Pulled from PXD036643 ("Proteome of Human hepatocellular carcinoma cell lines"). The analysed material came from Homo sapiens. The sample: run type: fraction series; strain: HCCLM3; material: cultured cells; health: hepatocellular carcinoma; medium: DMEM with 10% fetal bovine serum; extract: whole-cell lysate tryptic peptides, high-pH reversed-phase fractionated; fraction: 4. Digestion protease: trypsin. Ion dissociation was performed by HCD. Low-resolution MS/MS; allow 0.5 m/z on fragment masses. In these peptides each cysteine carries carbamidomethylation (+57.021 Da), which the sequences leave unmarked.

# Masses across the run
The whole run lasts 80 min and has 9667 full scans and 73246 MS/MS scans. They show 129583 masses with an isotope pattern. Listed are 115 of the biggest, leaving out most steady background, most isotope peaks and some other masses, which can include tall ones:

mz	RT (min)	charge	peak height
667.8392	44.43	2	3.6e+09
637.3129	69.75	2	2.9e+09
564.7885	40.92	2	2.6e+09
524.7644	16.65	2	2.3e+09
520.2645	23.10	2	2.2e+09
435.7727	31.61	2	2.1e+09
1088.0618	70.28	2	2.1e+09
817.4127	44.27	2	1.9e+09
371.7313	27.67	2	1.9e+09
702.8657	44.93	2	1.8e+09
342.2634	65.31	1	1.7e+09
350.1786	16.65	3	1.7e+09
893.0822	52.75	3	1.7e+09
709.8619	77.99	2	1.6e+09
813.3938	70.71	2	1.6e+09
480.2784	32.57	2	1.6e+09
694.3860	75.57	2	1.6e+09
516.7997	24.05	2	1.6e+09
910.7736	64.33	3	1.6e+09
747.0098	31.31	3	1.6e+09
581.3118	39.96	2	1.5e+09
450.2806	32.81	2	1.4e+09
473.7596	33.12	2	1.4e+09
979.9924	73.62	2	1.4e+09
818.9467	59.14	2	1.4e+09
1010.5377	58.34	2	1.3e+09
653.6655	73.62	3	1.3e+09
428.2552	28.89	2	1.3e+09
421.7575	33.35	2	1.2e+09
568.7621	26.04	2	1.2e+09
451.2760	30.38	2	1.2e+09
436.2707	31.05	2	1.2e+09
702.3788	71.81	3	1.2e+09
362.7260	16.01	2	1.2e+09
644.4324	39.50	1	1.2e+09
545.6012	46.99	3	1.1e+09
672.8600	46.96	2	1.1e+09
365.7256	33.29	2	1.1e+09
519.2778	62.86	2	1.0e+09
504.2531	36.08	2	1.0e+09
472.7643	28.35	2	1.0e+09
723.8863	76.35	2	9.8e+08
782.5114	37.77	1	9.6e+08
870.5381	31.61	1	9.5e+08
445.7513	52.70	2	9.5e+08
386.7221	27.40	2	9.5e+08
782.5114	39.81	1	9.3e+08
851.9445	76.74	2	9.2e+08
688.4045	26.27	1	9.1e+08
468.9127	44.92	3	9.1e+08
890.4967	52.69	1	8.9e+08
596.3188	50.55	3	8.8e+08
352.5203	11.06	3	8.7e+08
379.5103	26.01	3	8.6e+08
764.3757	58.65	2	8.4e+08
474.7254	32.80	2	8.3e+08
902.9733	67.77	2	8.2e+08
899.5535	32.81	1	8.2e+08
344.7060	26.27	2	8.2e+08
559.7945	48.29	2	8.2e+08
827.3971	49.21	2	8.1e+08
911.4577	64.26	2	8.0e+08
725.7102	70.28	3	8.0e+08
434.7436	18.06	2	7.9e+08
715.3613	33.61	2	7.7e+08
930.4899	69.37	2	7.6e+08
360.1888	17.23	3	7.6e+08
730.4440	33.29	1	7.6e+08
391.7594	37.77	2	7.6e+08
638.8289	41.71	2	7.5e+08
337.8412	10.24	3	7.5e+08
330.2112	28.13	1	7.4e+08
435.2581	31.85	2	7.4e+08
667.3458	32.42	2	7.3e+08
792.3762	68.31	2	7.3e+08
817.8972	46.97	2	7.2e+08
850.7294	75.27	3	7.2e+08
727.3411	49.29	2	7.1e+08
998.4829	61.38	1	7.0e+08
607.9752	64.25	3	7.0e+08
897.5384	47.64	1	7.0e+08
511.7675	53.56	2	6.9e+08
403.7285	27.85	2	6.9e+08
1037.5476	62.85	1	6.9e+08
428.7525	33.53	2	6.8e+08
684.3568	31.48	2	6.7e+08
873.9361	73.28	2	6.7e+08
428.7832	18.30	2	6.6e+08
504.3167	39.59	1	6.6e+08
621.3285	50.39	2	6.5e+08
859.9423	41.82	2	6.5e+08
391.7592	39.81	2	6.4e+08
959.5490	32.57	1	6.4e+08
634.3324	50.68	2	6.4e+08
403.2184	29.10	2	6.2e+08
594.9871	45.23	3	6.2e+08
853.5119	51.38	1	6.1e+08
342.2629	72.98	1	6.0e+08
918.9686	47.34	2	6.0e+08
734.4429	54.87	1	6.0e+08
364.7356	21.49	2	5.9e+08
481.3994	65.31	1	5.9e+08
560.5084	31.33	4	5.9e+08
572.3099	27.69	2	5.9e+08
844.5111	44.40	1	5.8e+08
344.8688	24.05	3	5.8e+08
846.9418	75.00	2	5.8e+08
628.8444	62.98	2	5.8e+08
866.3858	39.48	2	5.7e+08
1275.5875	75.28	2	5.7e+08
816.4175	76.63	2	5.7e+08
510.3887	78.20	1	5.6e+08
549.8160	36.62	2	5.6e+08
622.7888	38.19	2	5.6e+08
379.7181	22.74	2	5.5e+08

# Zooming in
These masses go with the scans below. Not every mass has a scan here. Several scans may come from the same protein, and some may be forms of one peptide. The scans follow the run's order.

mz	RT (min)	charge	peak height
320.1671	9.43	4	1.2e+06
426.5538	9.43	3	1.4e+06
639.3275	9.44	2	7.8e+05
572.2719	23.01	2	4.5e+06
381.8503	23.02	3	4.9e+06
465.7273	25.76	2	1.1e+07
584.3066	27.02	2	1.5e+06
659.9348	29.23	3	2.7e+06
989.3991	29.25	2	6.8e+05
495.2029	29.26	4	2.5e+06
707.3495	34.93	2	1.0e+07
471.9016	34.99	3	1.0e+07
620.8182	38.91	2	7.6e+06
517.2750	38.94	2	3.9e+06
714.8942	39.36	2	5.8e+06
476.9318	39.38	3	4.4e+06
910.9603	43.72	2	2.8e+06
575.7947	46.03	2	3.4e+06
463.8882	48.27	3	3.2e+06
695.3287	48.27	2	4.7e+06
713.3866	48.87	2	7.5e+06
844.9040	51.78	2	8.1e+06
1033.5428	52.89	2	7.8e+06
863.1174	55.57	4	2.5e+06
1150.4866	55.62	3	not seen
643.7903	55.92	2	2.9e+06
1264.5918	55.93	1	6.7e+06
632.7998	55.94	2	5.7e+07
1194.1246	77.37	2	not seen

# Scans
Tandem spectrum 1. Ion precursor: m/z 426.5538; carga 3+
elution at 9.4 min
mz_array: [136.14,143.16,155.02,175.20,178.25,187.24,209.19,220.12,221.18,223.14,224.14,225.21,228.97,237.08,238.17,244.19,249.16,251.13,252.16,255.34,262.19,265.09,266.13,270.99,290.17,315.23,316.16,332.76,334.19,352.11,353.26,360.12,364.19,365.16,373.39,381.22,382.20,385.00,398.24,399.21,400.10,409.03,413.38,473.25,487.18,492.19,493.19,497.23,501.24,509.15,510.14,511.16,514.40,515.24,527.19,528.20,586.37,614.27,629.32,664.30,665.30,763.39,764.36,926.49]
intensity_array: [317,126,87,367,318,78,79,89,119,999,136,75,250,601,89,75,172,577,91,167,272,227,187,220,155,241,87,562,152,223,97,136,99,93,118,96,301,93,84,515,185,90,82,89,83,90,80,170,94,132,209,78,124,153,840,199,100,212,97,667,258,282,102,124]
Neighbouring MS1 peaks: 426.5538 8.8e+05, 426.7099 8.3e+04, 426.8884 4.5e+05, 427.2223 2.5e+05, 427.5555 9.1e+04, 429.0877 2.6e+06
Fragment annotation: 175.20 [y1], 262.19 [y2], 399.21 [y3], 527.19 [y4], 664.30 [y5], 332.76 [y5 2+], 763.39 [y6], 382.20 [y6 2+], 926.49 [y7], 514.40 [y8 2+], 251.13 [b2], 352.11 [b3], 515.24 [b4], 614.27 [b5], 244.19 [y2-H2O], 334.19 [b3-H2O], 497.23 [b4-H2O], 223.14 [a2], 381.22 [y3-H2O or y9 3+], 136.14 [imm(Y)], 400.10 [y3 13C], 528.20 [y4 13C], 665.30 [y5 13C], 764.36 [y6 13C]
Best candidate: HITYVHQHSR
Assignment confidence: confident

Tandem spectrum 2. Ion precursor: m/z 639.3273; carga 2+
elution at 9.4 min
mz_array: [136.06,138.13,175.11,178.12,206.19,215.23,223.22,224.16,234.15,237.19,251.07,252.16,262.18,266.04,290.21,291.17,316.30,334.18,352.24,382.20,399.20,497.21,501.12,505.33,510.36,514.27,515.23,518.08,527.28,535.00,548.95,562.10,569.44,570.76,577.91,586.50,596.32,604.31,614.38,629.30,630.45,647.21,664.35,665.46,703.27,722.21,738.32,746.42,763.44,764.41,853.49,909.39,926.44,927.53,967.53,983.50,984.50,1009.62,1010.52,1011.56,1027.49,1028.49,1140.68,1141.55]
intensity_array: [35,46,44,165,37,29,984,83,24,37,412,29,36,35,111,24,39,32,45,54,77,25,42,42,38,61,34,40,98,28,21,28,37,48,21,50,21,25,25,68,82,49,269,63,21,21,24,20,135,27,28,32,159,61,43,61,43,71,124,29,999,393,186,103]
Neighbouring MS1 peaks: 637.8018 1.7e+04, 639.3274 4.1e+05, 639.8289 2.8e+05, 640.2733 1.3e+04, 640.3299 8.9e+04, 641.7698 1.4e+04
The same neutral mass as scan 1, in a different charge state and at about the same time. Shared peaks include scan 1's y1, y2, y3, y4, y5, y6, y7 and y8 2+.
Fragment annotation: 175.11 [y1], 262.18 [y2], 399.20 [y3], 527.28 [y4], 664.35 [y5], 763.44 [y6], 926.44 [y7], 1027.49 [y8], 514.27 [y8 2+], 1140.68 [y9], 570.76 [y9 2+], 251.07 [b2], 352.24 [b3], 515.23 [b4], 614.38 [b5], 647.21 [y5-NH3], 746.42 [y6-NH3], 909.39 [y7-NH3], 1010.52 [y8-NH3], 334.18 [b3-H2O], 497.21 [b4-H2O], 596.32 [b5-H2O], 223.22 [a2], 630.45 [parent-H2O 2+], 136.06 [imm(Y)], 665.46 [y5 13C], 764.41 [y6 13C], 927.53 [y7 13C], 1011.56 [y8-NH3 13C], 1028.49 [y8 13C], 1141.55 [y9 13C]
Best candidate: HITYVHQHSR
Assignment confidence: confident

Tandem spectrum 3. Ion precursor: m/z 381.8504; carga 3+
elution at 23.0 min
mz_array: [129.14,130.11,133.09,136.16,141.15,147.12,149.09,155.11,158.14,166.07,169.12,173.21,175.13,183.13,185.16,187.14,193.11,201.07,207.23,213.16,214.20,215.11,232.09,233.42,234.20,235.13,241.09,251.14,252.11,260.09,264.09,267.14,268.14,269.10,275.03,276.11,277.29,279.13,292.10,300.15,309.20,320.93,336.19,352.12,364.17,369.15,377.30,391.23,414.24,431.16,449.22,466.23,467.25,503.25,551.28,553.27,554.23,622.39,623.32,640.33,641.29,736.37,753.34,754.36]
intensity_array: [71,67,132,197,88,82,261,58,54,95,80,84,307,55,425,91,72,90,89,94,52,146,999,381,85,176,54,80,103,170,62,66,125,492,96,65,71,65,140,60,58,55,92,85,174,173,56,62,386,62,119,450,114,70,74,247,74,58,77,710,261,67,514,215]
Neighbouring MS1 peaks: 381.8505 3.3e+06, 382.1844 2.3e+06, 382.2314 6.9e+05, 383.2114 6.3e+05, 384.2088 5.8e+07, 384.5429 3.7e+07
Fragment annotation: 175.13 [y1], 232.09 [y2], 369.15 [y3], 466.23 [y4], 553.27 [y5], 277.29 [y5 2+], 640.33 [y6], 753.34 [y7], 377.30 [y7 2+], 252.11 [y7 3+], 292.10 [b2], 391.23 [b3], 158.14 [y1-NH3], 215.11 [y2-NH3], 352.12 [y3-NH3], 449.22 [y4-NH3], 268.14 [y5-H2O 2+], 623.32 [y6-NH3], 736.37 [y7-NH3], 264.09 [a2], 185.16 [y5 3+ or y3 2+], 467.25 [y4 13C], 554.23 [y5 13C], 641.29 [y6 13C], 754.36 [y7 13C]
Best candidate: MCVLSSPHGR
Assignment confidence: confident

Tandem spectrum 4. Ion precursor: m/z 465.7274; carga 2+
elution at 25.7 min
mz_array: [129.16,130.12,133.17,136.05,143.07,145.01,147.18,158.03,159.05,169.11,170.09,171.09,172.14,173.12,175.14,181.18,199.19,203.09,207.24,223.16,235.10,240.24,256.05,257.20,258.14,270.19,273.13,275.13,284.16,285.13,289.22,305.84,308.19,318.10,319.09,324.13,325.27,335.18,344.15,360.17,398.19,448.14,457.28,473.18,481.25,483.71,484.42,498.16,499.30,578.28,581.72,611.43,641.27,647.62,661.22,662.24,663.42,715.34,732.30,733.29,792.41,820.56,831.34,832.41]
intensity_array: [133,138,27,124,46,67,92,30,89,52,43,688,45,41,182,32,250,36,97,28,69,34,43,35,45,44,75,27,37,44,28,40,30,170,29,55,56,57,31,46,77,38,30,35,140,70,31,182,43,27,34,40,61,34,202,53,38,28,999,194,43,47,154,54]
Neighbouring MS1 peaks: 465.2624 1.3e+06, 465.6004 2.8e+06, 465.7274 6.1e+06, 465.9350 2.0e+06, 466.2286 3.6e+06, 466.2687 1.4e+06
Fragment annotation: 175.14 [y1], 335.18 [y2], 498.16 [y3], 661.22 [y4], 732.30 [y5], 831.34 [y6], 199.19 [b2], 270.19 [b3], 318.10 [y2-NH3], 481.25 [y3-NH3], 715.34 [y5-NH3], 181.18 [b2-H2O], 578.28 [b5-H2O], 171.09 [a2], 136.05 [imm(Y)], 499.30 [y3 13C], 662.24 [y4 13C], 733.29 [y5 13C], 832.41 [y6 13C]
Best candidate: VVAYYCR
Assignment confidence: confident

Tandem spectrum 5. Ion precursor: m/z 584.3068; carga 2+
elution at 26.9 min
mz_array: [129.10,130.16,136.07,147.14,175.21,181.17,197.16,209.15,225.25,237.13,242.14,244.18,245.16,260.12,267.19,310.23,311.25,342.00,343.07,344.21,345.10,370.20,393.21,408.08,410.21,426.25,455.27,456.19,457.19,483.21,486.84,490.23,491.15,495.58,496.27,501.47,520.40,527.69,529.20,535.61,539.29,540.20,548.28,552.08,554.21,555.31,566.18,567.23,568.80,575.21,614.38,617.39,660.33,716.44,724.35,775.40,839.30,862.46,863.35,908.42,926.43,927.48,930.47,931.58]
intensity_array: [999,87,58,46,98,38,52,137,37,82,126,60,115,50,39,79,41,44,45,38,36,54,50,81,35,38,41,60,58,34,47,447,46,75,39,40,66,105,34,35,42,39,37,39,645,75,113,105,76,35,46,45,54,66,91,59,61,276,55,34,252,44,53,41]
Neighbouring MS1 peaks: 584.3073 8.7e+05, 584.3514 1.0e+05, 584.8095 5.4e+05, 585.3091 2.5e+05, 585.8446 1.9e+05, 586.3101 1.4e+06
Fragment annotation: 147.14 [y1], 310.23 [y2], 457.19 [y3], 554.21 [y4], 724.35 [y6], 839.30 [y7], 926.43 [y8], 527.69 [y9 2+], 242.14 [b2], 614.38 [b6], 129.10 [y1-H2O], 908.42 [y8-H2O], 225.25 [b2-NH3], 426.25 [b4-H2O], 483.21 [b5-H2O], 136.07 [imm(Y)], 555.31 [y4 13C], 927.48 [y8 13C]
Best candidate: LKSDGIPM[Oxidation]YK
Assignment confidence: confident

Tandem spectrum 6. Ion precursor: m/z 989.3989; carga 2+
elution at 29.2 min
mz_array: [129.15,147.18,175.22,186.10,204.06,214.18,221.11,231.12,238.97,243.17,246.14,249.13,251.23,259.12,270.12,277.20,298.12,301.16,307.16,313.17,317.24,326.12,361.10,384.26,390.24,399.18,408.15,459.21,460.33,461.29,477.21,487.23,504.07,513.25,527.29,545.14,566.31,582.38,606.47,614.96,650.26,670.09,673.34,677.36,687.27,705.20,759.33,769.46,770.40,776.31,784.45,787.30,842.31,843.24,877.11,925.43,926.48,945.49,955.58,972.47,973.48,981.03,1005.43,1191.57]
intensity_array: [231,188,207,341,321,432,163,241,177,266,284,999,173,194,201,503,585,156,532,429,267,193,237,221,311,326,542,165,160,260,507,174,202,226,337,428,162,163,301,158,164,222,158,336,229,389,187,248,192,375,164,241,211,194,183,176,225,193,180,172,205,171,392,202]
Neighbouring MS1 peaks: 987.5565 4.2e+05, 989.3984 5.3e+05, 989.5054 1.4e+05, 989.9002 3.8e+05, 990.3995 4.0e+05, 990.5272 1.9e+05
Fragment annotation: 147.18 [y1], 307.16 [y2], 545.14 [y4], 705.20 [y5], 842.31 [y6], 1005.43 [y7], 1191.57 [y8], 277.20 [b2], 650.26 [b5], 787.30 [b6], 973.48 [b7], 487.23 [b7 2+], 129.15 [y1-H2O], 687.27 [y5-H2O], 259.12 [b2-H2O], 249.13 [a2], 759.33 [a6], 408.15 [y3 or b3]
Best candidate: EFMNQHWYHCHTCK
Assignment confidence: confident

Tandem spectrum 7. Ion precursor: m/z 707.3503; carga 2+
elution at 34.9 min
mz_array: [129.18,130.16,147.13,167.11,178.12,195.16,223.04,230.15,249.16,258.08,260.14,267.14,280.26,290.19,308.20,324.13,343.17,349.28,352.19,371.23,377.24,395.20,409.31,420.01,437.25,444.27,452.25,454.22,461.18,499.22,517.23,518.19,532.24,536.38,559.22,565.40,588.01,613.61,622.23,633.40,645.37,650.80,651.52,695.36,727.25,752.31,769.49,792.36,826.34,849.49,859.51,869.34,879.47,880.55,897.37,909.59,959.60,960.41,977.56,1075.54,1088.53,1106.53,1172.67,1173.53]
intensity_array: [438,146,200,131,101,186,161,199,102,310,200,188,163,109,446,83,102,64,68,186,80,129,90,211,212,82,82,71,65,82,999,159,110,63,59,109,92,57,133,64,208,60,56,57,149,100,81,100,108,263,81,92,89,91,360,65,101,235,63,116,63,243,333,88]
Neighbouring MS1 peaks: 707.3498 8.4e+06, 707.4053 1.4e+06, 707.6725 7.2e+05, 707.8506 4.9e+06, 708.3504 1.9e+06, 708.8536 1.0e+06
Fragment annotation: 147.13 [y1], 260.14 [y2], 517.23 [y4], 645.37 [y6], 792.36 [y7], 849.49 [y8], 1106.53 [y10], 650.80 [y12 2+], 308.20 [b3], 437.25 [b4], 565.40 [b5], 622.23 [b6], 769.49 [b7], 826.34 [b8], 897.37 [b9], 129.18 [y1-H2O], 499.22 [y4-H2O], 960.41 [y9-NH3], 1088.53 [y10-H2O], 290.19 [b3-H2O], 752.31 [b7-NH3], 879.47 [b9-H2O], 280.26 [a3], 409.31 [a4], 518.19 [y4 13C]
Best candidate: LGHEQGFGAPCLK
Assignment confidence: confident

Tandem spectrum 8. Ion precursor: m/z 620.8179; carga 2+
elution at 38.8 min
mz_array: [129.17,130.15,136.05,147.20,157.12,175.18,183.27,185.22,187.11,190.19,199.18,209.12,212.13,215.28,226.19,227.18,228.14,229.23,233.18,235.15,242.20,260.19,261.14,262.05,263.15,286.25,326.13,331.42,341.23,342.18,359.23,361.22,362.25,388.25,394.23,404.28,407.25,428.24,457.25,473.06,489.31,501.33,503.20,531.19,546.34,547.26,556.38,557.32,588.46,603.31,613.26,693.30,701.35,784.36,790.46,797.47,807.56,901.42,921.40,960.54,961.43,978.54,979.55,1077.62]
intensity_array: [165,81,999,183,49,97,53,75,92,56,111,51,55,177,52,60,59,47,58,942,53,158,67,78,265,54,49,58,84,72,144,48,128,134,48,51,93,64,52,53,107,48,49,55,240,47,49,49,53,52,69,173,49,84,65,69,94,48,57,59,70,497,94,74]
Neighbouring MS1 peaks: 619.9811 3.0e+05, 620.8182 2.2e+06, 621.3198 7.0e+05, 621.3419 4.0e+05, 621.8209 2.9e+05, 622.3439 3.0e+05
Fragment annotation: 147.20 [y1], 260.19 [y2], 388.25 [y4], 489.31 [y5], 546.34 [y6], 693.30 [y7], 807.56 [y8], 404.28 [y8 2+], 921.40 [y9], 978.54 [y10], 1077.62 [y11], 263.15 [b2], 129.17 [y1-H2O], 242.20 [y2-H2O], 790.46 [y8-NH3], 960.54 [y10-H2O], 961.43 [y10-NH3], 531.19 [b5-NH3], 235.15 [a2], 547.26 [y6 13C], 979.55 [y10 13C]
Best candidate: YVGNNFGTGALK
Assignment confidence: confident

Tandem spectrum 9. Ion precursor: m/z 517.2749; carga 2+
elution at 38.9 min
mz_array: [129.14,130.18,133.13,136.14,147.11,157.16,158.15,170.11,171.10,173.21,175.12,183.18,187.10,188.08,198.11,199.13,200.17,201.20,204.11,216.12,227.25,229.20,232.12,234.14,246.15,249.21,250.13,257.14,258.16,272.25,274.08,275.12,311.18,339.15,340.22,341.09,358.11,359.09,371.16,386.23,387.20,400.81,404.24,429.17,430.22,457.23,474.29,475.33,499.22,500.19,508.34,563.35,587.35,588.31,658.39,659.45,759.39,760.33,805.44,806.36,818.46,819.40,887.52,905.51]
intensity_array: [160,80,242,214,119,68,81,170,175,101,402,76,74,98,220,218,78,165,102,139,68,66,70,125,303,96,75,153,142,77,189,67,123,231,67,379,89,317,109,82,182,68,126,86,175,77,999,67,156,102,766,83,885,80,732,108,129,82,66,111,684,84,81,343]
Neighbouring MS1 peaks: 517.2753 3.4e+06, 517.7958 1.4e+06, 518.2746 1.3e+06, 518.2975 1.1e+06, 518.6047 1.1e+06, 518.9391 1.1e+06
Fragment annotation: 175.12 [y1], 274.08 [y2], 387.20 [y3], 474.29 [y4], 587.35 [y5], 658.39 [y6], 818.46 [y7], 905.51 [y8], 216.12 [b2], 157.16 [y1-H2O], 257.14 [y2-NH3], 457.23 [y4-NH3], 400.81 [y7-H2O 2+], 198.11 [b2-H2O], 358.11 [b3-H2O], 359.09 [b3-NH3], 429.17 [b4-H2O], 430.22 [b4-NH3], 188.08 [a2], 508.34 [parent-H2O 2+], 475.33 [y4 13C], 588.31 [y5 13C], 659.45 [y6 13C], 819.40 [y7 13C]
Best candidate: QSCALSLVR
Assignment confidence: confident

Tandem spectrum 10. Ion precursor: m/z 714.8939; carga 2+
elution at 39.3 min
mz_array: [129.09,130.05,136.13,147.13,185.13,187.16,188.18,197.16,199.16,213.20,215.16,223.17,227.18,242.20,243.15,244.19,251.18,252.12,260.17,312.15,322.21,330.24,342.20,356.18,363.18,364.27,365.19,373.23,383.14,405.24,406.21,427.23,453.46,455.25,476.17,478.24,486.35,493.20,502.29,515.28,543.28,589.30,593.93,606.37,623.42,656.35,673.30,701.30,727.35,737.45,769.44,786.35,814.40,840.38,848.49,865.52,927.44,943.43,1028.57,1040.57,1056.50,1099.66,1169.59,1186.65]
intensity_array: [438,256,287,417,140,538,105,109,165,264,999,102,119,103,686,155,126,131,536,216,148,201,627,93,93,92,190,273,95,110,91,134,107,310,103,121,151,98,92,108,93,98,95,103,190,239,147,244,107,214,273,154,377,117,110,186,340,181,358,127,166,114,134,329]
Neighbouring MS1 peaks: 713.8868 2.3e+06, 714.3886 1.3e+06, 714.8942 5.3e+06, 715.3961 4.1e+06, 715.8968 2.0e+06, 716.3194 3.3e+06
Fragment annotation: 147.13 [y1], 260.17 [y2], 373.23 [y3], 486.35 [y4], 623.42 [y5], 737.45 [y6], 865.52 [y7], 1028.57 [y8], 1099.66 [y9], 1186.65 [y10], 593.93 [y10 2+], 243.15 [b2], 330.24 [b3], 943.43 [b8], 1056.50 [b9], 1169.59 [b10], 129.09 [y1-H2O], 242.20 [y2-H2O], 606.37 [y5-NH3], 848.49 [y7-NH3], 312.15 [b3-H2O], 383.14 [b4-H2O], 215.16 [a2], 136.13 [imm(Y)]
Best candidate: LESAYQNHLILK
Assignment confidence: confident

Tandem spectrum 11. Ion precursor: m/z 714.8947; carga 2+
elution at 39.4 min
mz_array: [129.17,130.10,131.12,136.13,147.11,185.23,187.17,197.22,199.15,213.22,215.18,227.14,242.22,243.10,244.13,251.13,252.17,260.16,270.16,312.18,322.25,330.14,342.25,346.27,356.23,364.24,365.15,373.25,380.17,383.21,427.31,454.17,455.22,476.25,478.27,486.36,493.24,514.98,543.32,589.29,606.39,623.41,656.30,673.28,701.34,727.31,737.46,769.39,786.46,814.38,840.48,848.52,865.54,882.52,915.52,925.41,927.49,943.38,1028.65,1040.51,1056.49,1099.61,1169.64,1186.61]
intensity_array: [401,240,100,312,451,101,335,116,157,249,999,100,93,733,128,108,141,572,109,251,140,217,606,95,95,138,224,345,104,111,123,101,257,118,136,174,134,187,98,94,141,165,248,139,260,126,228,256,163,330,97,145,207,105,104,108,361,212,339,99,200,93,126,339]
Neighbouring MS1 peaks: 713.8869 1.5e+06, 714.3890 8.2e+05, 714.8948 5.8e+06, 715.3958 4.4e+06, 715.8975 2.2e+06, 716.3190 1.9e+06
The same precursor as scan 10 and at about the same time. Recurring here: scan 10's y3, y4, y5, y6, y7, y8, y9 and y10.
Fragment annotation: 147.11 [y1], 260.16 [y2], 373.25 [y3], 486.36 [y4], 623.41 [y5], 737.46 [y6], 865.54 [y7], 1028.65 [y8], 514.98 [y8 2+], 1099.61 [y9], 1186.61 [y10], 243.10 [b2], 330.14 [b3], 943.38 [b8], 1056.49 [b9], 129.17 [y1-H2O], 242.22 [y2-H2O], 356.23 [y3-NH3], 606.39 [y5-NH3], 848.52 [y7-NH3], 312.18 [b3-H2O], 383.21 [b4-H2O], 925.41 [b8-H2O], 215.18 [a2], 1169.64 [b10 or y10-NH3], 136.13 [imm(Y)]
Best candidate: LESAYQNHLILK
Assignment confidence: confident

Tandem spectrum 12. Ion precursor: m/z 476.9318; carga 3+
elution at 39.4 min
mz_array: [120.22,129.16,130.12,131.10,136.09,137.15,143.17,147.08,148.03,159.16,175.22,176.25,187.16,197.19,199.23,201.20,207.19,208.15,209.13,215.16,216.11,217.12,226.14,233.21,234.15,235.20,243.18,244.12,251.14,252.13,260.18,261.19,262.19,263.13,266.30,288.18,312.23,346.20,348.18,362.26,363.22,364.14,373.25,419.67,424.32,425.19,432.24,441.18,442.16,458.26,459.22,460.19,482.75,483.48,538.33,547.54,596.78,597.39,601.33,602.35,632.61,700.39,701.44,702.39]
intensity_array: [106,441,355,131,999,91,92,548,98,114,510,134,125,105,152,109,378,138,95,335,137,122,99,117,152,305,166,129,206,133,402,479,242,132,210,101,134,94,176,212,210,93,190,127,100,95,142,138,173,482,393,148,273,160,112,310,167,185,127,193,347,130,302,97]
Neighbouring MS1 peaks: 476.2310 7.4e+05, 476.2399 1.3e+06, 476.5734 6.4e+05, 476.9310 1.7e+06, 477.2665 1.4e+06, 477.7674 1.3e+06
The same neutral mass as scan 10, in a different charge state and at about the same time. Shared peaks include scan 10's y1, y2 and y3.
Fragment annotation: 147.08 [y1], 260.18 [y2], 373.25 [y3], 129.16 [y1-H2O], 215.16 [a2], 243.18 [b2 or y2-NH3], 312.23 [b3-H2O or y5 2+], 136.09 [imm(Y)]
Best candidate: LESAYQNHLILK
Assignment confidence: probable

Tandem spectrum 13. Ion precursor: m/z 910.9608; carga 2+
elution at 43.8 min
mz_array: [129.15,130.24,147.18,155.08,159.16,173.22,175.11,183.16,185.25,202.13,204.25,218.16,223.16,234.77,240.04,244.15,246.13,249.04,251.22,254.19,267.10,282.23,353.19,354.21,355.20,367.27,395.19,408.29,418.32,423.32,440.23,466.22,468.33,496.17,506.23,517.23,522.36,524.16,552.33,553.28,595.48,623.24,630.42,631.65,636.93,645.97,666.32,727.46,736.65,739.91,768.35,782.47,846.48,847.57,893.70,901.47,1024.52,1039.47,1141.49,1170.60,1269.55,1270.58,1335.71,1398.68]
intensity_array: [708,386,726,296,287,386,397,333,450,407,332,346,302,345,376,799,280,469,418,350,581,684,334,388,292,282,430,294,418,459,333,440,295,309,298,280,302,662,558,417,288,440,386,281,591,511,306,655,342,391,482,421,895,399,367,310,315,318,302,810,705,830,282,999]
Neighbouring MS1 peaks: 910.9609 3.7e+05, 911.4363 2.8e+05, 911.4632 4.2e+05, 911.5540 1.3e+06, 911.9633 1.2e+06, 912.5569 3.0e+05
Fragment annotation: 147.18 [y1], 218.16 [y2], 418.32 [y4], 1039.47 [y9], 1170.60 [y10], 1269.55 [y11], 1398.68 [y12], 768.35 [y13 2+], 173.22 [b2], 423.32 [b4], 552.33 [b5], 782.47 [b7], 595.48 [b10 2+], 129.15 [y1-H2O], 155.08 [b2-H2O]
Best candidate: TAIHEVMEQQTISIAK plus a sodium ion in place of a proton (+21.982 Da), site not determined
Assignment confidence: probable

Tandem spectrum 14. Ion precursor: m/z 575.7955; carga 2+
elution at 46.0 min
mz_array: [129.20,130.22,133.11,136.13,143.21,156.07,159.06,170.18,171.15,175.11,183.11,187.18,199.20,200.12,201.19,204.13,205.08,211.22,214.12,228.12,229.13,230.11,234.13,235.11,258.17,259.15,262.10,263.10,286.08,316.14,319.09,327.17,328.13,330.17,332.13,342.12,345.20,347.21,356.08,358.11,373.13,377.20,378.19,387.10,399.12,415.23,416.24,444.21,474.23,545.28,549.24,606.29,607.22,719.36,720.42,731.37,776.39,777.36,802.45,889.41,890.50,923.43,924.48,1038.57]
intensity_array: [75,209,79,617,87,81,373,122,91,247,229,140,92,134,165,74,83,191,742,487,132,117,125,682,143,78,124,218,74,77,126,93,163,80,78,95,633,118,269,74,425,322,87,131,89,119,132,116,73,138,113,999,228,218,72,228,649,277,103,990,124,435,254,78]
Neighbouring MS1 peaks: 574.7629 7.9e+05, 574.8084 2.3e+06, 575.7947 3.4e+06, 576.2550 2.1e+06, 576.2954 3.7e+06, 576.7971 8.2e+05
Fragment annotation: 175.11 [y1], 377.20 [y3], 549.24 [y5], 606.29 [y6], 719.36 [y7], 776.39 [y8], 923.43 [y9], 228.12 [b2], 545.28 [b5], 258.17 [y2-H2O], 474.23 [y4-H2O], 358.11 [b3-NH3], 415.23 [b4-NH3], 200.12 [a2], 347.21 [a3], 378.19 [y3 13C], 607.22 [y6 13C], 720.42 [y7 13C], 777.36 [y8 13C], 924.48 [y9 13C]
Best candidate: LNFGIGGDTTR
Assignment confidence: confident

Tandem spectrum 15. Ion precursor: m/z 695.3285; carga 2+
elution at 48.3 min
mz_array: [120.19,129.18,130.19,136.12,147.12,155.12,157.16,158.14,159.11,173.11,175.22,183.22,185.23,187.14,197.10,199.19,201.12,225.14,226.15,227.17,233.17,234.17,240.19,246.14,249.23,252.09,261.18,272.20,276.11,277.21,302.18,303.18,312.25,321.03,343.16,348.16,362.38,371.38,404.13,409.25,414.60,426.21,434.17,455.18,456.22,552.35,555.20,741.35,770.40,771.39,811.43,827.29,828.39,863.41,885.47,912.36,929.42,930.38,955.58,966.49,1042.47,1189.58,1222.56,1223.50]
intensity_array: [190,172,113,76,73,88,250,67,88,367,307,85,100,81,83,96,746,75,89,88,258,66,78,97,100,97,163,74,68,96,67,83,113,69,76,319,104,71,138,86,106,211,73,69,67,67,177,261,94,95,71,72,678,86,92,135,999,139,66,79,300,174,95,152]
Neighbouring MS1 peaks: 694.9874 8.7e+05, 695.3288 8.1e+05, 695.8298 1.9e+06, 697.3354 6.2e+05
Fragment annotation: 175.22 [y1], 312.25 [y2], 426.21 [y3], 555.20 [y4], 741.35 [y5], 371.38 [y5 2+], 828.39 [y6], 414.60 [y6 2+], 929.42 [y7], 1042.47 [y8], 1189.58 [y9], 201.12 [b2], 348.16 [b3], 157.16 [y1-H2O], 409.25 [y3-NH3], 811.43 [y6-NH3], 912.36 [y7-NH3], 183.22 [b2-H2O], 173.11 [a2], 120.19 [imm(F)], 159.11 [imm(W)], 930.38 [y7 13C]
Best candidate: AEFLTSWENHR
Assignment confidence: confident

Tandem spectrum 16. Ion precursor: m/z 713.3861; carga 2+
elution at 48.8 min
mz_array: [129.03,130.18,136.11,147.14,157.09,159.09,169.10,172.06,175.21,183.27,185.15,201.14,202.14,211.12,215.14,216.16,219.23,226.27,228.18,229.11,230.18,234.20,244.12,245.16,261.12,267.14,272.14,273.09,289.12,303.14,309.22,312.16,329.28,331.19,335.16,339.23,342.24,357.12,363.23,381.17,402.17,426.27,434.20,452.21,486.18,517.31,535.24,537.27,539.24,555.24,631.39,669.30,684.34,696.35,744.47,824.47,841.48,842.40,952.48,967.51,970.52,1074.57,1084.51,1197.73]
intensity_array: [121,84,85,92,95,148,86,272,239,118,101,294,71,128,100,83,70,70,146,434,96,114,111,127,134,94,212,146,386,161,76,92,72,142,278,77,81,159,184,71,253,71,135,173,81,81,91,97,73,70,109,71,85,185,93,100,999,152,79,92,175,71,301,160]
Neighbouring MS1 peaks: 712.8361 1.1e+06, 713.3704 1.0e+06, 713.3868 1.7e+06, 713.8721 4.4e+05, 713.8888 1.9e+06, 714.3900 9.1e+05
Fragment annotation: 175.21 [y1], 303.14 [y2], 517.31 [y4], 631.39 [y5], 744.47 [y6], 841.48 [y7], 970.52 [y8], 1084.51 [y9], 1197.73 [y10], 229.11 [b2], 342.24 [b3], 157.09 [y1-H2O], 824.47 [y7-NH3], 952.48 [y8-H2O], 211.12 [b2-H2O], 201.14 [a2], 842.40 [y7 13C]
Best candidate: VELNEPLNTLQR
Assignment confidence: confident

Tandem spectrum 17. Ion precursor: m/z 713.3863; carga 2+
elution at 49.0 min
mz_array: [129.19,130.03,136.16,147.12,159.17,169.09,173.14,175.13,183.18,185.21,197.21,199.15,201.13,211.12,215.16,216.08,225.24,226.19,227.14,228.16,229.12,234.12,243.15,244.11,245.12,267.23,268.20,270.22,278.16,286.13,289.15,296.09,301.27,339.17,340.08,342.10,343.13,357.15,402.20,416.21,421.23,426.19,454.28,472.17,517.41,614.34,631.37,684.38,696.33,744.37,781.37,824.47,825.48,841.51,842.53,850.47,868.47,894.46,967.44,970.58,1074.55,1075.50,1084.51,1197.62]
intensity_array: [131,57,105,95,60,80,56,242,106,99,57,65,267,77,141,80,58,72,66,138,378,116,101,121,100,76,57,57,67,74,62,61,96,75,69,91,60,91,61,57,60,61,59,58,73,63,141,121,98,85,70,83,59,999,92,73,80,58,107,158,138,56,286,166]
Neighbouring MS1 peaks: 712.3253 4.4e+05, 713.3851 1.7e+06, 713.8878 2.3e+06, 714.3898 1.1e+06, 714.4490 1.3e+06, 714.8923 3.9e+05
The same precursor as scan 16 and at about the same time. Shared peaks include that scan's y1, y4, y5, y6, y7, y8, y9 and y10.
Fragment annotation: 175.13 [y1], 416.21 [y3], 517.41 [y4], 631.37 [y5], 744.37 [y6], 841.51 [y7], 421.23 [y7 2+], 970.58 [y8], 1084.51 [y9], 1197.62 [y10], 229.12 [b2], 342.10 [b3], 286.13 [y2-NH3], 614.34 [y5-NH3], 824.47 [y7-NH3], 211.12 [b2-H2O], 201.13 [a2], 842.53 [y7 13C]
Best candidate: VELNEPLNTLQR
Assignment confidence: confident

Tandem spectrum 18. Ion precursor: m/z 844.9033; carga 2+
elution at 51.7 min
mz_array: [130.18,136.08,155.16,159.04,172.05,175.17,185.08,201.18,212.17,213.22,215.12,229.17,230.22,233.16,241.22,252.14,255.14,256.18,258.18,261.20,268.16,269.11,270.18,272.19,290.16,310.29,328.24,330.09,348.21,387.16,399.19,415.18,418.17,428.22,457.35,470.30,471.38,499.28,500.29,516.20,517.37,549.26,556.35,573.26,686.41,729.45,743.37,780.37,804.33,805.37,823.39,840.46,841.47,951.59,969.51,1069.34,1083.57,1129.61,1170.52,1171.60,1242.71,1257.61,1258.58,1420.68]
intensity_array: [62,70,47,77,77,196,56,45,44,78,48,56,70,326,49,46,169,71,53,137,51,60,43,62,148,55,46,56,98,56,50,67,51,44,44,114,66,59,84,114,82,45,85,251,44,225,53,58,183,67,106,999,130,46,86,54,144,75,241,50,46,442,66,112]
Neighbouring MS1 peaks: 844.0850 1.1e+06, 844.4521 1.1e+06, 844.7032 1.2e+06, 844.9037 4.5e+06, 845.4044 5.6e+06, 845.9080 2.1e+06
Fragment annotation: 175.17 [y1], 516.20 [y4], 573.26 [y5], 686.41 [y6], 743.37 [y7], 840.46 [y8], 969.51 [y9], 1083.57 [y10], 1170.52 [y11], 1257.61 [y12], 1420.68 [y13], 172.05 [b2], 269.11 [b3], 499.28 [y4-NH3], 556.35 [y5-NH3], 823.39 [y8-NH3], 951.59 [y9-H2O], 155.16 [b2-NH3], 252.14 [b3-NH3], 415.18 [b4-NH3], 241.22 [a3], 136.08 [imm(Y)], 841.47 [y8 13C], 1171.60 [y11 13C], 1258.58 [y12 13C]
Best candidate: GNPYSSNEPGIGPLMR
Assignment confidence: confident

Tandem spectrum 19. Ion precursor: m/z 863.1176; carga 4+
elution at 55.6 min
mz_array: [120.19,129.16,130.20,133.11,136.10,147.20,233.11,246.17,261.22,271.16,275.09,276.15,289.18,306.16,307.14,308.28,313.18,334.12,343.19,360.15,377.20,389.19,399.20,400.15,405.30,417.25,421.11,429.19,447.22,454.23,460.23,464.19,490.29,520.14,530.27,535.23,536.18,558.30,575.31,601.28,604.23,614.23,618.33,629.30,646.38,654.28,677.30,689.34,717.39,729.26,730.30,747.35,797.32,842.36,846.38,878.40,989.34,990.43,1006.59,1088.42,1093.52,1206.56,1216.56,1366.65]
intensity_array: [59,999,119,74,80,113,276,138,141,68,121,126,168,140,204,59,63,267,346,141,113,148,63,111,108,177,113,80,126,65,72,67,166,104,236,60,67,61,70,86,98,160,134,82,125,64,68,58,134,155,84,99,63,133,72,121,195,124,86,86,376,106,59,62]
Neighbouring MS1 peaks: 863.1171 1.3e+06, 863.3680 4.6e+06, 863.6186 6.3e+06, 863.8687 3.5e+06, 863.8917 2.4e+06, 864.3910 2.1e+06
Fragment annotation: 147.20 [y1], 307.14 [y2], 454.23 [y3], 614.23 [y4], 729.26 [y5], 842.36 [y6], 989.34 [y7], 1088.42 [y8], 1216.56 [y9], 276.15 [b2], 536.18 [b4], 129.16 [y1-H2O], 289.18 [y2-H2O], 136.10 [imm(Y)], 730.30 [y5 13C], 990.43 [y7 13C]
Best candidate: FKPYCNFDKYDEDHSGDDKVFLDCFCK
Assignment confidence: confident

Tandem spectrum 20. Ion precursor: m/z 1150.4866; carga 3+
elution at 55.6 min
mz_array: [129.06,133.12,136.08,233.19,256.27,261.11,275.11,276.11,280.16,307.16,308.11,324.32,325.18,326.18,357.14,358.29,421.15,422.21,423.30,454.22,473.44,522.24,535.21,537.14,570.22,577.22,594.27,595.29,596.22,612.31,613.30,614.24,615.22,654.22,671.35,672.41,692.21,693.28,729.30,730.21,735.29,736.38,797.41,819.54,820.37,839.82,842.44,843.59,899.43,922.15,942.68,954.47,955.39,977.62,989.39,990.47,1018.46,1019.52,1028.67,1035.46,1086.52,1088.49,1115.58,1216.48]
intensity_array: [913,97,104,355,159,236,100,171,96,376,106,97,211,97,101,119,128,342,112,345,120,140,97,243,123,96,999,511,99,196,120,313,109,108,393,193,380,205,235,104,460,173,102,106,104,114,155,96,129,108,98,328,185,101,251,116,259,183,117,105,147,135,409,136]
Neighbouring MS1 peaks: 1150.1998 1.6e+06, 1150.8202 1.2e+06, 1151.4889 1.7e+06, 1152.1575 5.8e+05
The same neutral mass as scan 19, at another charge and at about the same time. The peaks in common include scan 19's y2, y3, y4, y5, y6, y7, y8 and y9.
Fragment annotation: 307.16 [y2], 454.22 [y3], 614.24 [y4], 729.30 [y5], 842.44 [y6], 989.39 [y7], 1088.49 [y8], 1216.48 [y9], 276.11 [b2], 129.06 [y1-H2O], 136.08 [imm(Y)], 615.22 [y4 13C], 730.21 [y5 13C], 843.59 [y6 13C], 990.47 [y7 13C]
Best candidate: FKPYCNFDKYDEDHSGDDKVFLDCFCK
Assignment confidence: probable

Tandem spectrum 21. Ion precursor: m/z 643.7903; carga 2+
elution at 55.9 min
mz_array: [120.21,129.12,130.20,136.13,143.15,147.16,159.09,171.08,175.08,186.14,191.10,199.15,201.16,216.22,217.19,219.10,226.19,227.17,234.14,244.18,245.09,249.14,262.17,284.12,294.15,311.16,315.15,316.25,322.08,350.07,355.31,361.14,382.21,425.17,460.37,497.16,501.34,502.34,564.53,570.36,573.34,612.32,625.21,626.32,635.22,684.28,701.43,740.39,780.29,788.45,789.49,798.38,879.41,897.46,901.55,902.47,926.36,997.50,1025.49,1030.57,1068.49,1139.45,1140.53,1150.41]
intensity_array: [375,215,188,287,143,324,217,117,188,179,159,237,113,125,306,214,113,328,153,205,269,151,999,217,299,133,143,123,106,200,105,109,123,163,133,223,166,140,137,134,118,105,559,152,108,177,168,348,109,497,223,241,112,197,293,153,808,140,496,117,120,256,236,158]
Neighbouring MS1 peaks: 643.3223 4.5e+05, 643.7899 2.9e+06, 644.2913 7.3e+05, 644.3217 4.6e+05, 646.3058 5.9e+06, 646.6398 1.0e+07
Fragment annotation: 147.16 [y1], 740.39 [y7], 926.36 [y8], 1025.49 [y9], 1139.45 [y10], 570.36 [y10 2+], 361.14 [b3], 684.28 [b5], 897.46 [b8], 129.12 [y1-H2O], 245.09 [b2-NH3], 879.41 [b8-H2O], 234.14 [a2], 997.50 [a9], 244.18 [b2-H2O or y2-H2O], 262.17 [y2 or b2], 159.09 [imm(W)]
Best candidate: FNVWDVGGQDK + a sodium ion in place of a proton (+21.982 Da) (site open)
Assignment confidence: probable

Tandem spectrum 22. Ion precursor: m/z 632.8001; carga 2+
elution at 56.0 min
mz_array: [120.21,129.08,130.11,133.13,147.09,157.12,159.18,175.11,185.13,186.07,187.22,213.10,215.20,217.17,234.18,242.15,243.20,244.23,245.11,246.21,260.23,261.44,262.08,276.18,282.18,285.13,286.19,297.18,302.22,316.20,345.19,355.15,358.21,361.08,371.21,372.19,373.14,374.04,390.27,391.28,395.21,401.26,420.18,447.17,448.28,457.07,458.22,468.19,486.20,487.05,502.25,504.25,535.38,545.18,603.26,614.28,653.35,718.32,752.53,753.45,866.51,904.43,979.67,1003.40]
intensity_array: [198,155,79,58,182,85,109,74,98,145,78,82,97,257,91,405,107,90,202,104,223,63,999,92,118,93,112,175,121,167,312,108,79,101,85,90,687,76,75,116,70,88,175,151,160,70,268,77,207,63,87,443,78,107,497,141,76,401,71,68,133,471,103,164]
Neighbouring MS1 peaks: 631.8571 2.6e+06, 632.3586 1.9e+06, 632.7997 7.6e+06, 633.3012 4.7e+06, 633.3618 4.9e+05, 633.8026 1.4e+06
Relative to scan 21, this peptide measures about 21.98 Da lighter. The peaks in common include that scan's b3 and y1. Moved by the same mass: that scan's y7 to 718.32, y8 to 904.43.
Fragment annotation: 147.09 [y1], 390.27 [y3], 447.17 [y4], 504.25 [y5], 603.26 [y6], 302.22 [y6 2+], 718.32 [y7], 904.43 [y8], 502.25 [y9 2+], 361.08 [b3], 129.08 [y1-H2O], 372.19 [y3-H2O], 373.14 [y3-NH3], 486.20 [y5-H2O], 234.18 [a2], 245.11 [y2-NH3 or b2-NH3], 262.08 [y2 or b2], 1003.40 [y9 or b9], 159.18 [imm(W)], 374.04 [y3-NH3 13C], 487.05 [y5-H2O 13C]
Best candidate: FNVWDVGGQDK
Assignment confidence: confident

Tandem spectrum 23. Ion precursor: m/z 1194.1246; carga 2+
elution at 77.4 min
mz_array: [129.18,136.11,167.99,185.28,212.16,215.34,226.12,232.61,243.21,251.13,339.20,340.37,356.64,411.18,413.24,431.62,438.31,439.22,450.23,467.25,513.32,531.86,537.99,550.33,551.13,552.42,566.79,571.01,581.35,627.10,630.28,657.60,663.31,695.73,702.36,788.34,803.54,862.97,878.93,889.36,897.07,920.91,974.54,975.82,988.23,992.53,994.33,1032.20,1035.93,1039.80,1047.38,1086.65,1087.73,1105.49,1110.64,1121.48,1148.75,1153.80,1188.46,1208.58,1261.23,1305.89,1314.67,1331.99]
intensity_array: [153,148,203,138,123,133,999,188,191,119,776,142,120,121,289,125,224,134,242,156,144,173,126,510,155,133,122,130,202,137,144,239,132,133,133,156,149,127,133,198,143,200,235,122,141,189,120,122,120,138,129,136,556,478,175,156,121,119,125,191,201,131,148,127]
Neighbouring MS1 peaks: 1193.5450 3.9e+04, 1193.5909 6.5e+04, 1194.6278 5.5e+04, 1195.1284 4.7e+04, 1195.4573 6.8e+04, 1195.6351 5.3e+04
Fragment annotation: 413.24 [y3], 550.33 [y4], 992.53 [y8], 1121.48 [y9], 1208.58 [y10], 243.21 [b2], 581.35 [b5], 988.23 [b18 2+], 129.18 [y1-H2O], 974.54 [y8-H2O], 450.23 [b4-H2O], 663.31 [y5 or b6-NH3], 551.13 [y4 13C]
Best candidate: ELPQLVASVIESESEILHHEK
Assignment confidence: probable

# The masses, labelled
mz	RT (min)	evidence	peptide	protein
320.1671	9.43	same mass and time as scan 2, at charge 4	HITYVHQHSR	MCM7
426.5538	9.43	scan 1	HITYVHQHSR	MCM7
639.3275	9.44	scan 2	HITYVHQHSR	MCM7
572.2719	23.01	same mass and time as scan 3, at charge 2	MCVLSSPHGR	UBR4
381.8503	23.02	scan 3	MCVLSSPHGR	UBR4
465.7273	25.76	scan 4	VVAYYCR	VTA1
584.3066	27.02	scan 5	LKSDGIPM[Oxidation]YK	TES
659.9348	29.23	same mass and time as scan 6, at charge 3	EFMNQHWYHCHTCK	UBR4
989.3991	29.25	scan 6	EFMNQHWYHCHTCK	UBR4
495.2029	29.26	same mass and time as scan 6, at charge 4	EFMNQHWYHCHTCK	UBR4
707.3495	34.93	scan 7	LGHEQGFGAPCLK	TES
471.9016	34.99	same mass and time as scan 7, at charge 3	LGHEQGFGAPCLK	TES
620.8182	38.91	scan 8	YVGNNFGTGALK	POLR1E
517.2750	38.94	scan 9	QSCALSLVR	DHX9
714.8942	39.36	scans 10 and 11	LESAYQNHLILK	ANO10
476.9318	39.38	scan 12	LESAYQNHLILK	ANO10
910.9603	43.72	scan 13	TAIHEVMEQQTISIAK + a sodium ion in place of a proton (+21.982 Da) (site open)	MCM7
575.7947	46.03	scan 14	LNFGIGGDTTR	PAFAH1B2
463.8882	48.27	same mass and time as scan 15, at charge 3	AEFLTSWENHR	ANO10
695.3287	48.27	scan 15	AEFLTSWENHR	ANO10
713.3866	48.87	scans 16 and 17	VELNEPLNTLQR	OSBPL3
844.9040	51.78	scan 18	GNPYSSNEPGIGPLMR	UBR4
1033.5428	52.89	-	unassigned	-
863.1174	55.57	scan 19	FKPYCNFDKYDEDHSGDDKVFLDCFCK	UBR4
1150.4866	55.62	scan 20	FKPYCNFDKYDEDHSGDDKVFLDCFCK	UBR4
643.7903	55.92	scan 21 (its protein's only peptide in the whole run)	FNVWDVGGQDK with a sodium ion in place of a proton (+21.982 Da); the site is not settled	ARF6 (rests on one peptide)
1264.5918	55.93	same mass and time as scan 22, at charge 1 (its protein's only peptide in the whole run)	FNVWDVGGQDK	ARF6 (rests on one peptide)
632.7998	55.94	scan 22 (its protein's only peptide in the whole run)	FNVWDVGGQDK	ARF6 (rests on one peptide)
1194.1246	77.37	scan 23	ELPQLVASVIESESEILHHEK	UBR4

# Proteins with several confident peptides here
- Scans 1, 2 and 13: 2 peptides of DNA replication licensing factor MCM7 (MCM7, P33993). These scans cover residues 456-471 and 536-545 of its 719 residues.
- Scans 3, 6, 18, 19, 20 and 23: 5 peptides of E3 ubiquitin-protein ligase UBR4 (UBR4, Q5T4S7). These scans cover residues 48-68, 1670-1683, 1899-1908, 4369-4384 and 4638-4664 of its 5183 residues.
- Scans 5 and 7: 2 peptides of Testin (TES, Q9UGI8). These scans cover residues 12-24 and 79-88 of its 421 residues.
- Scans 10, 11, 12 and 15: 2 peptides of Anoctamin-10 (ANO10, Q9NW15). These scans cover residues 381-403 of its 660 residues.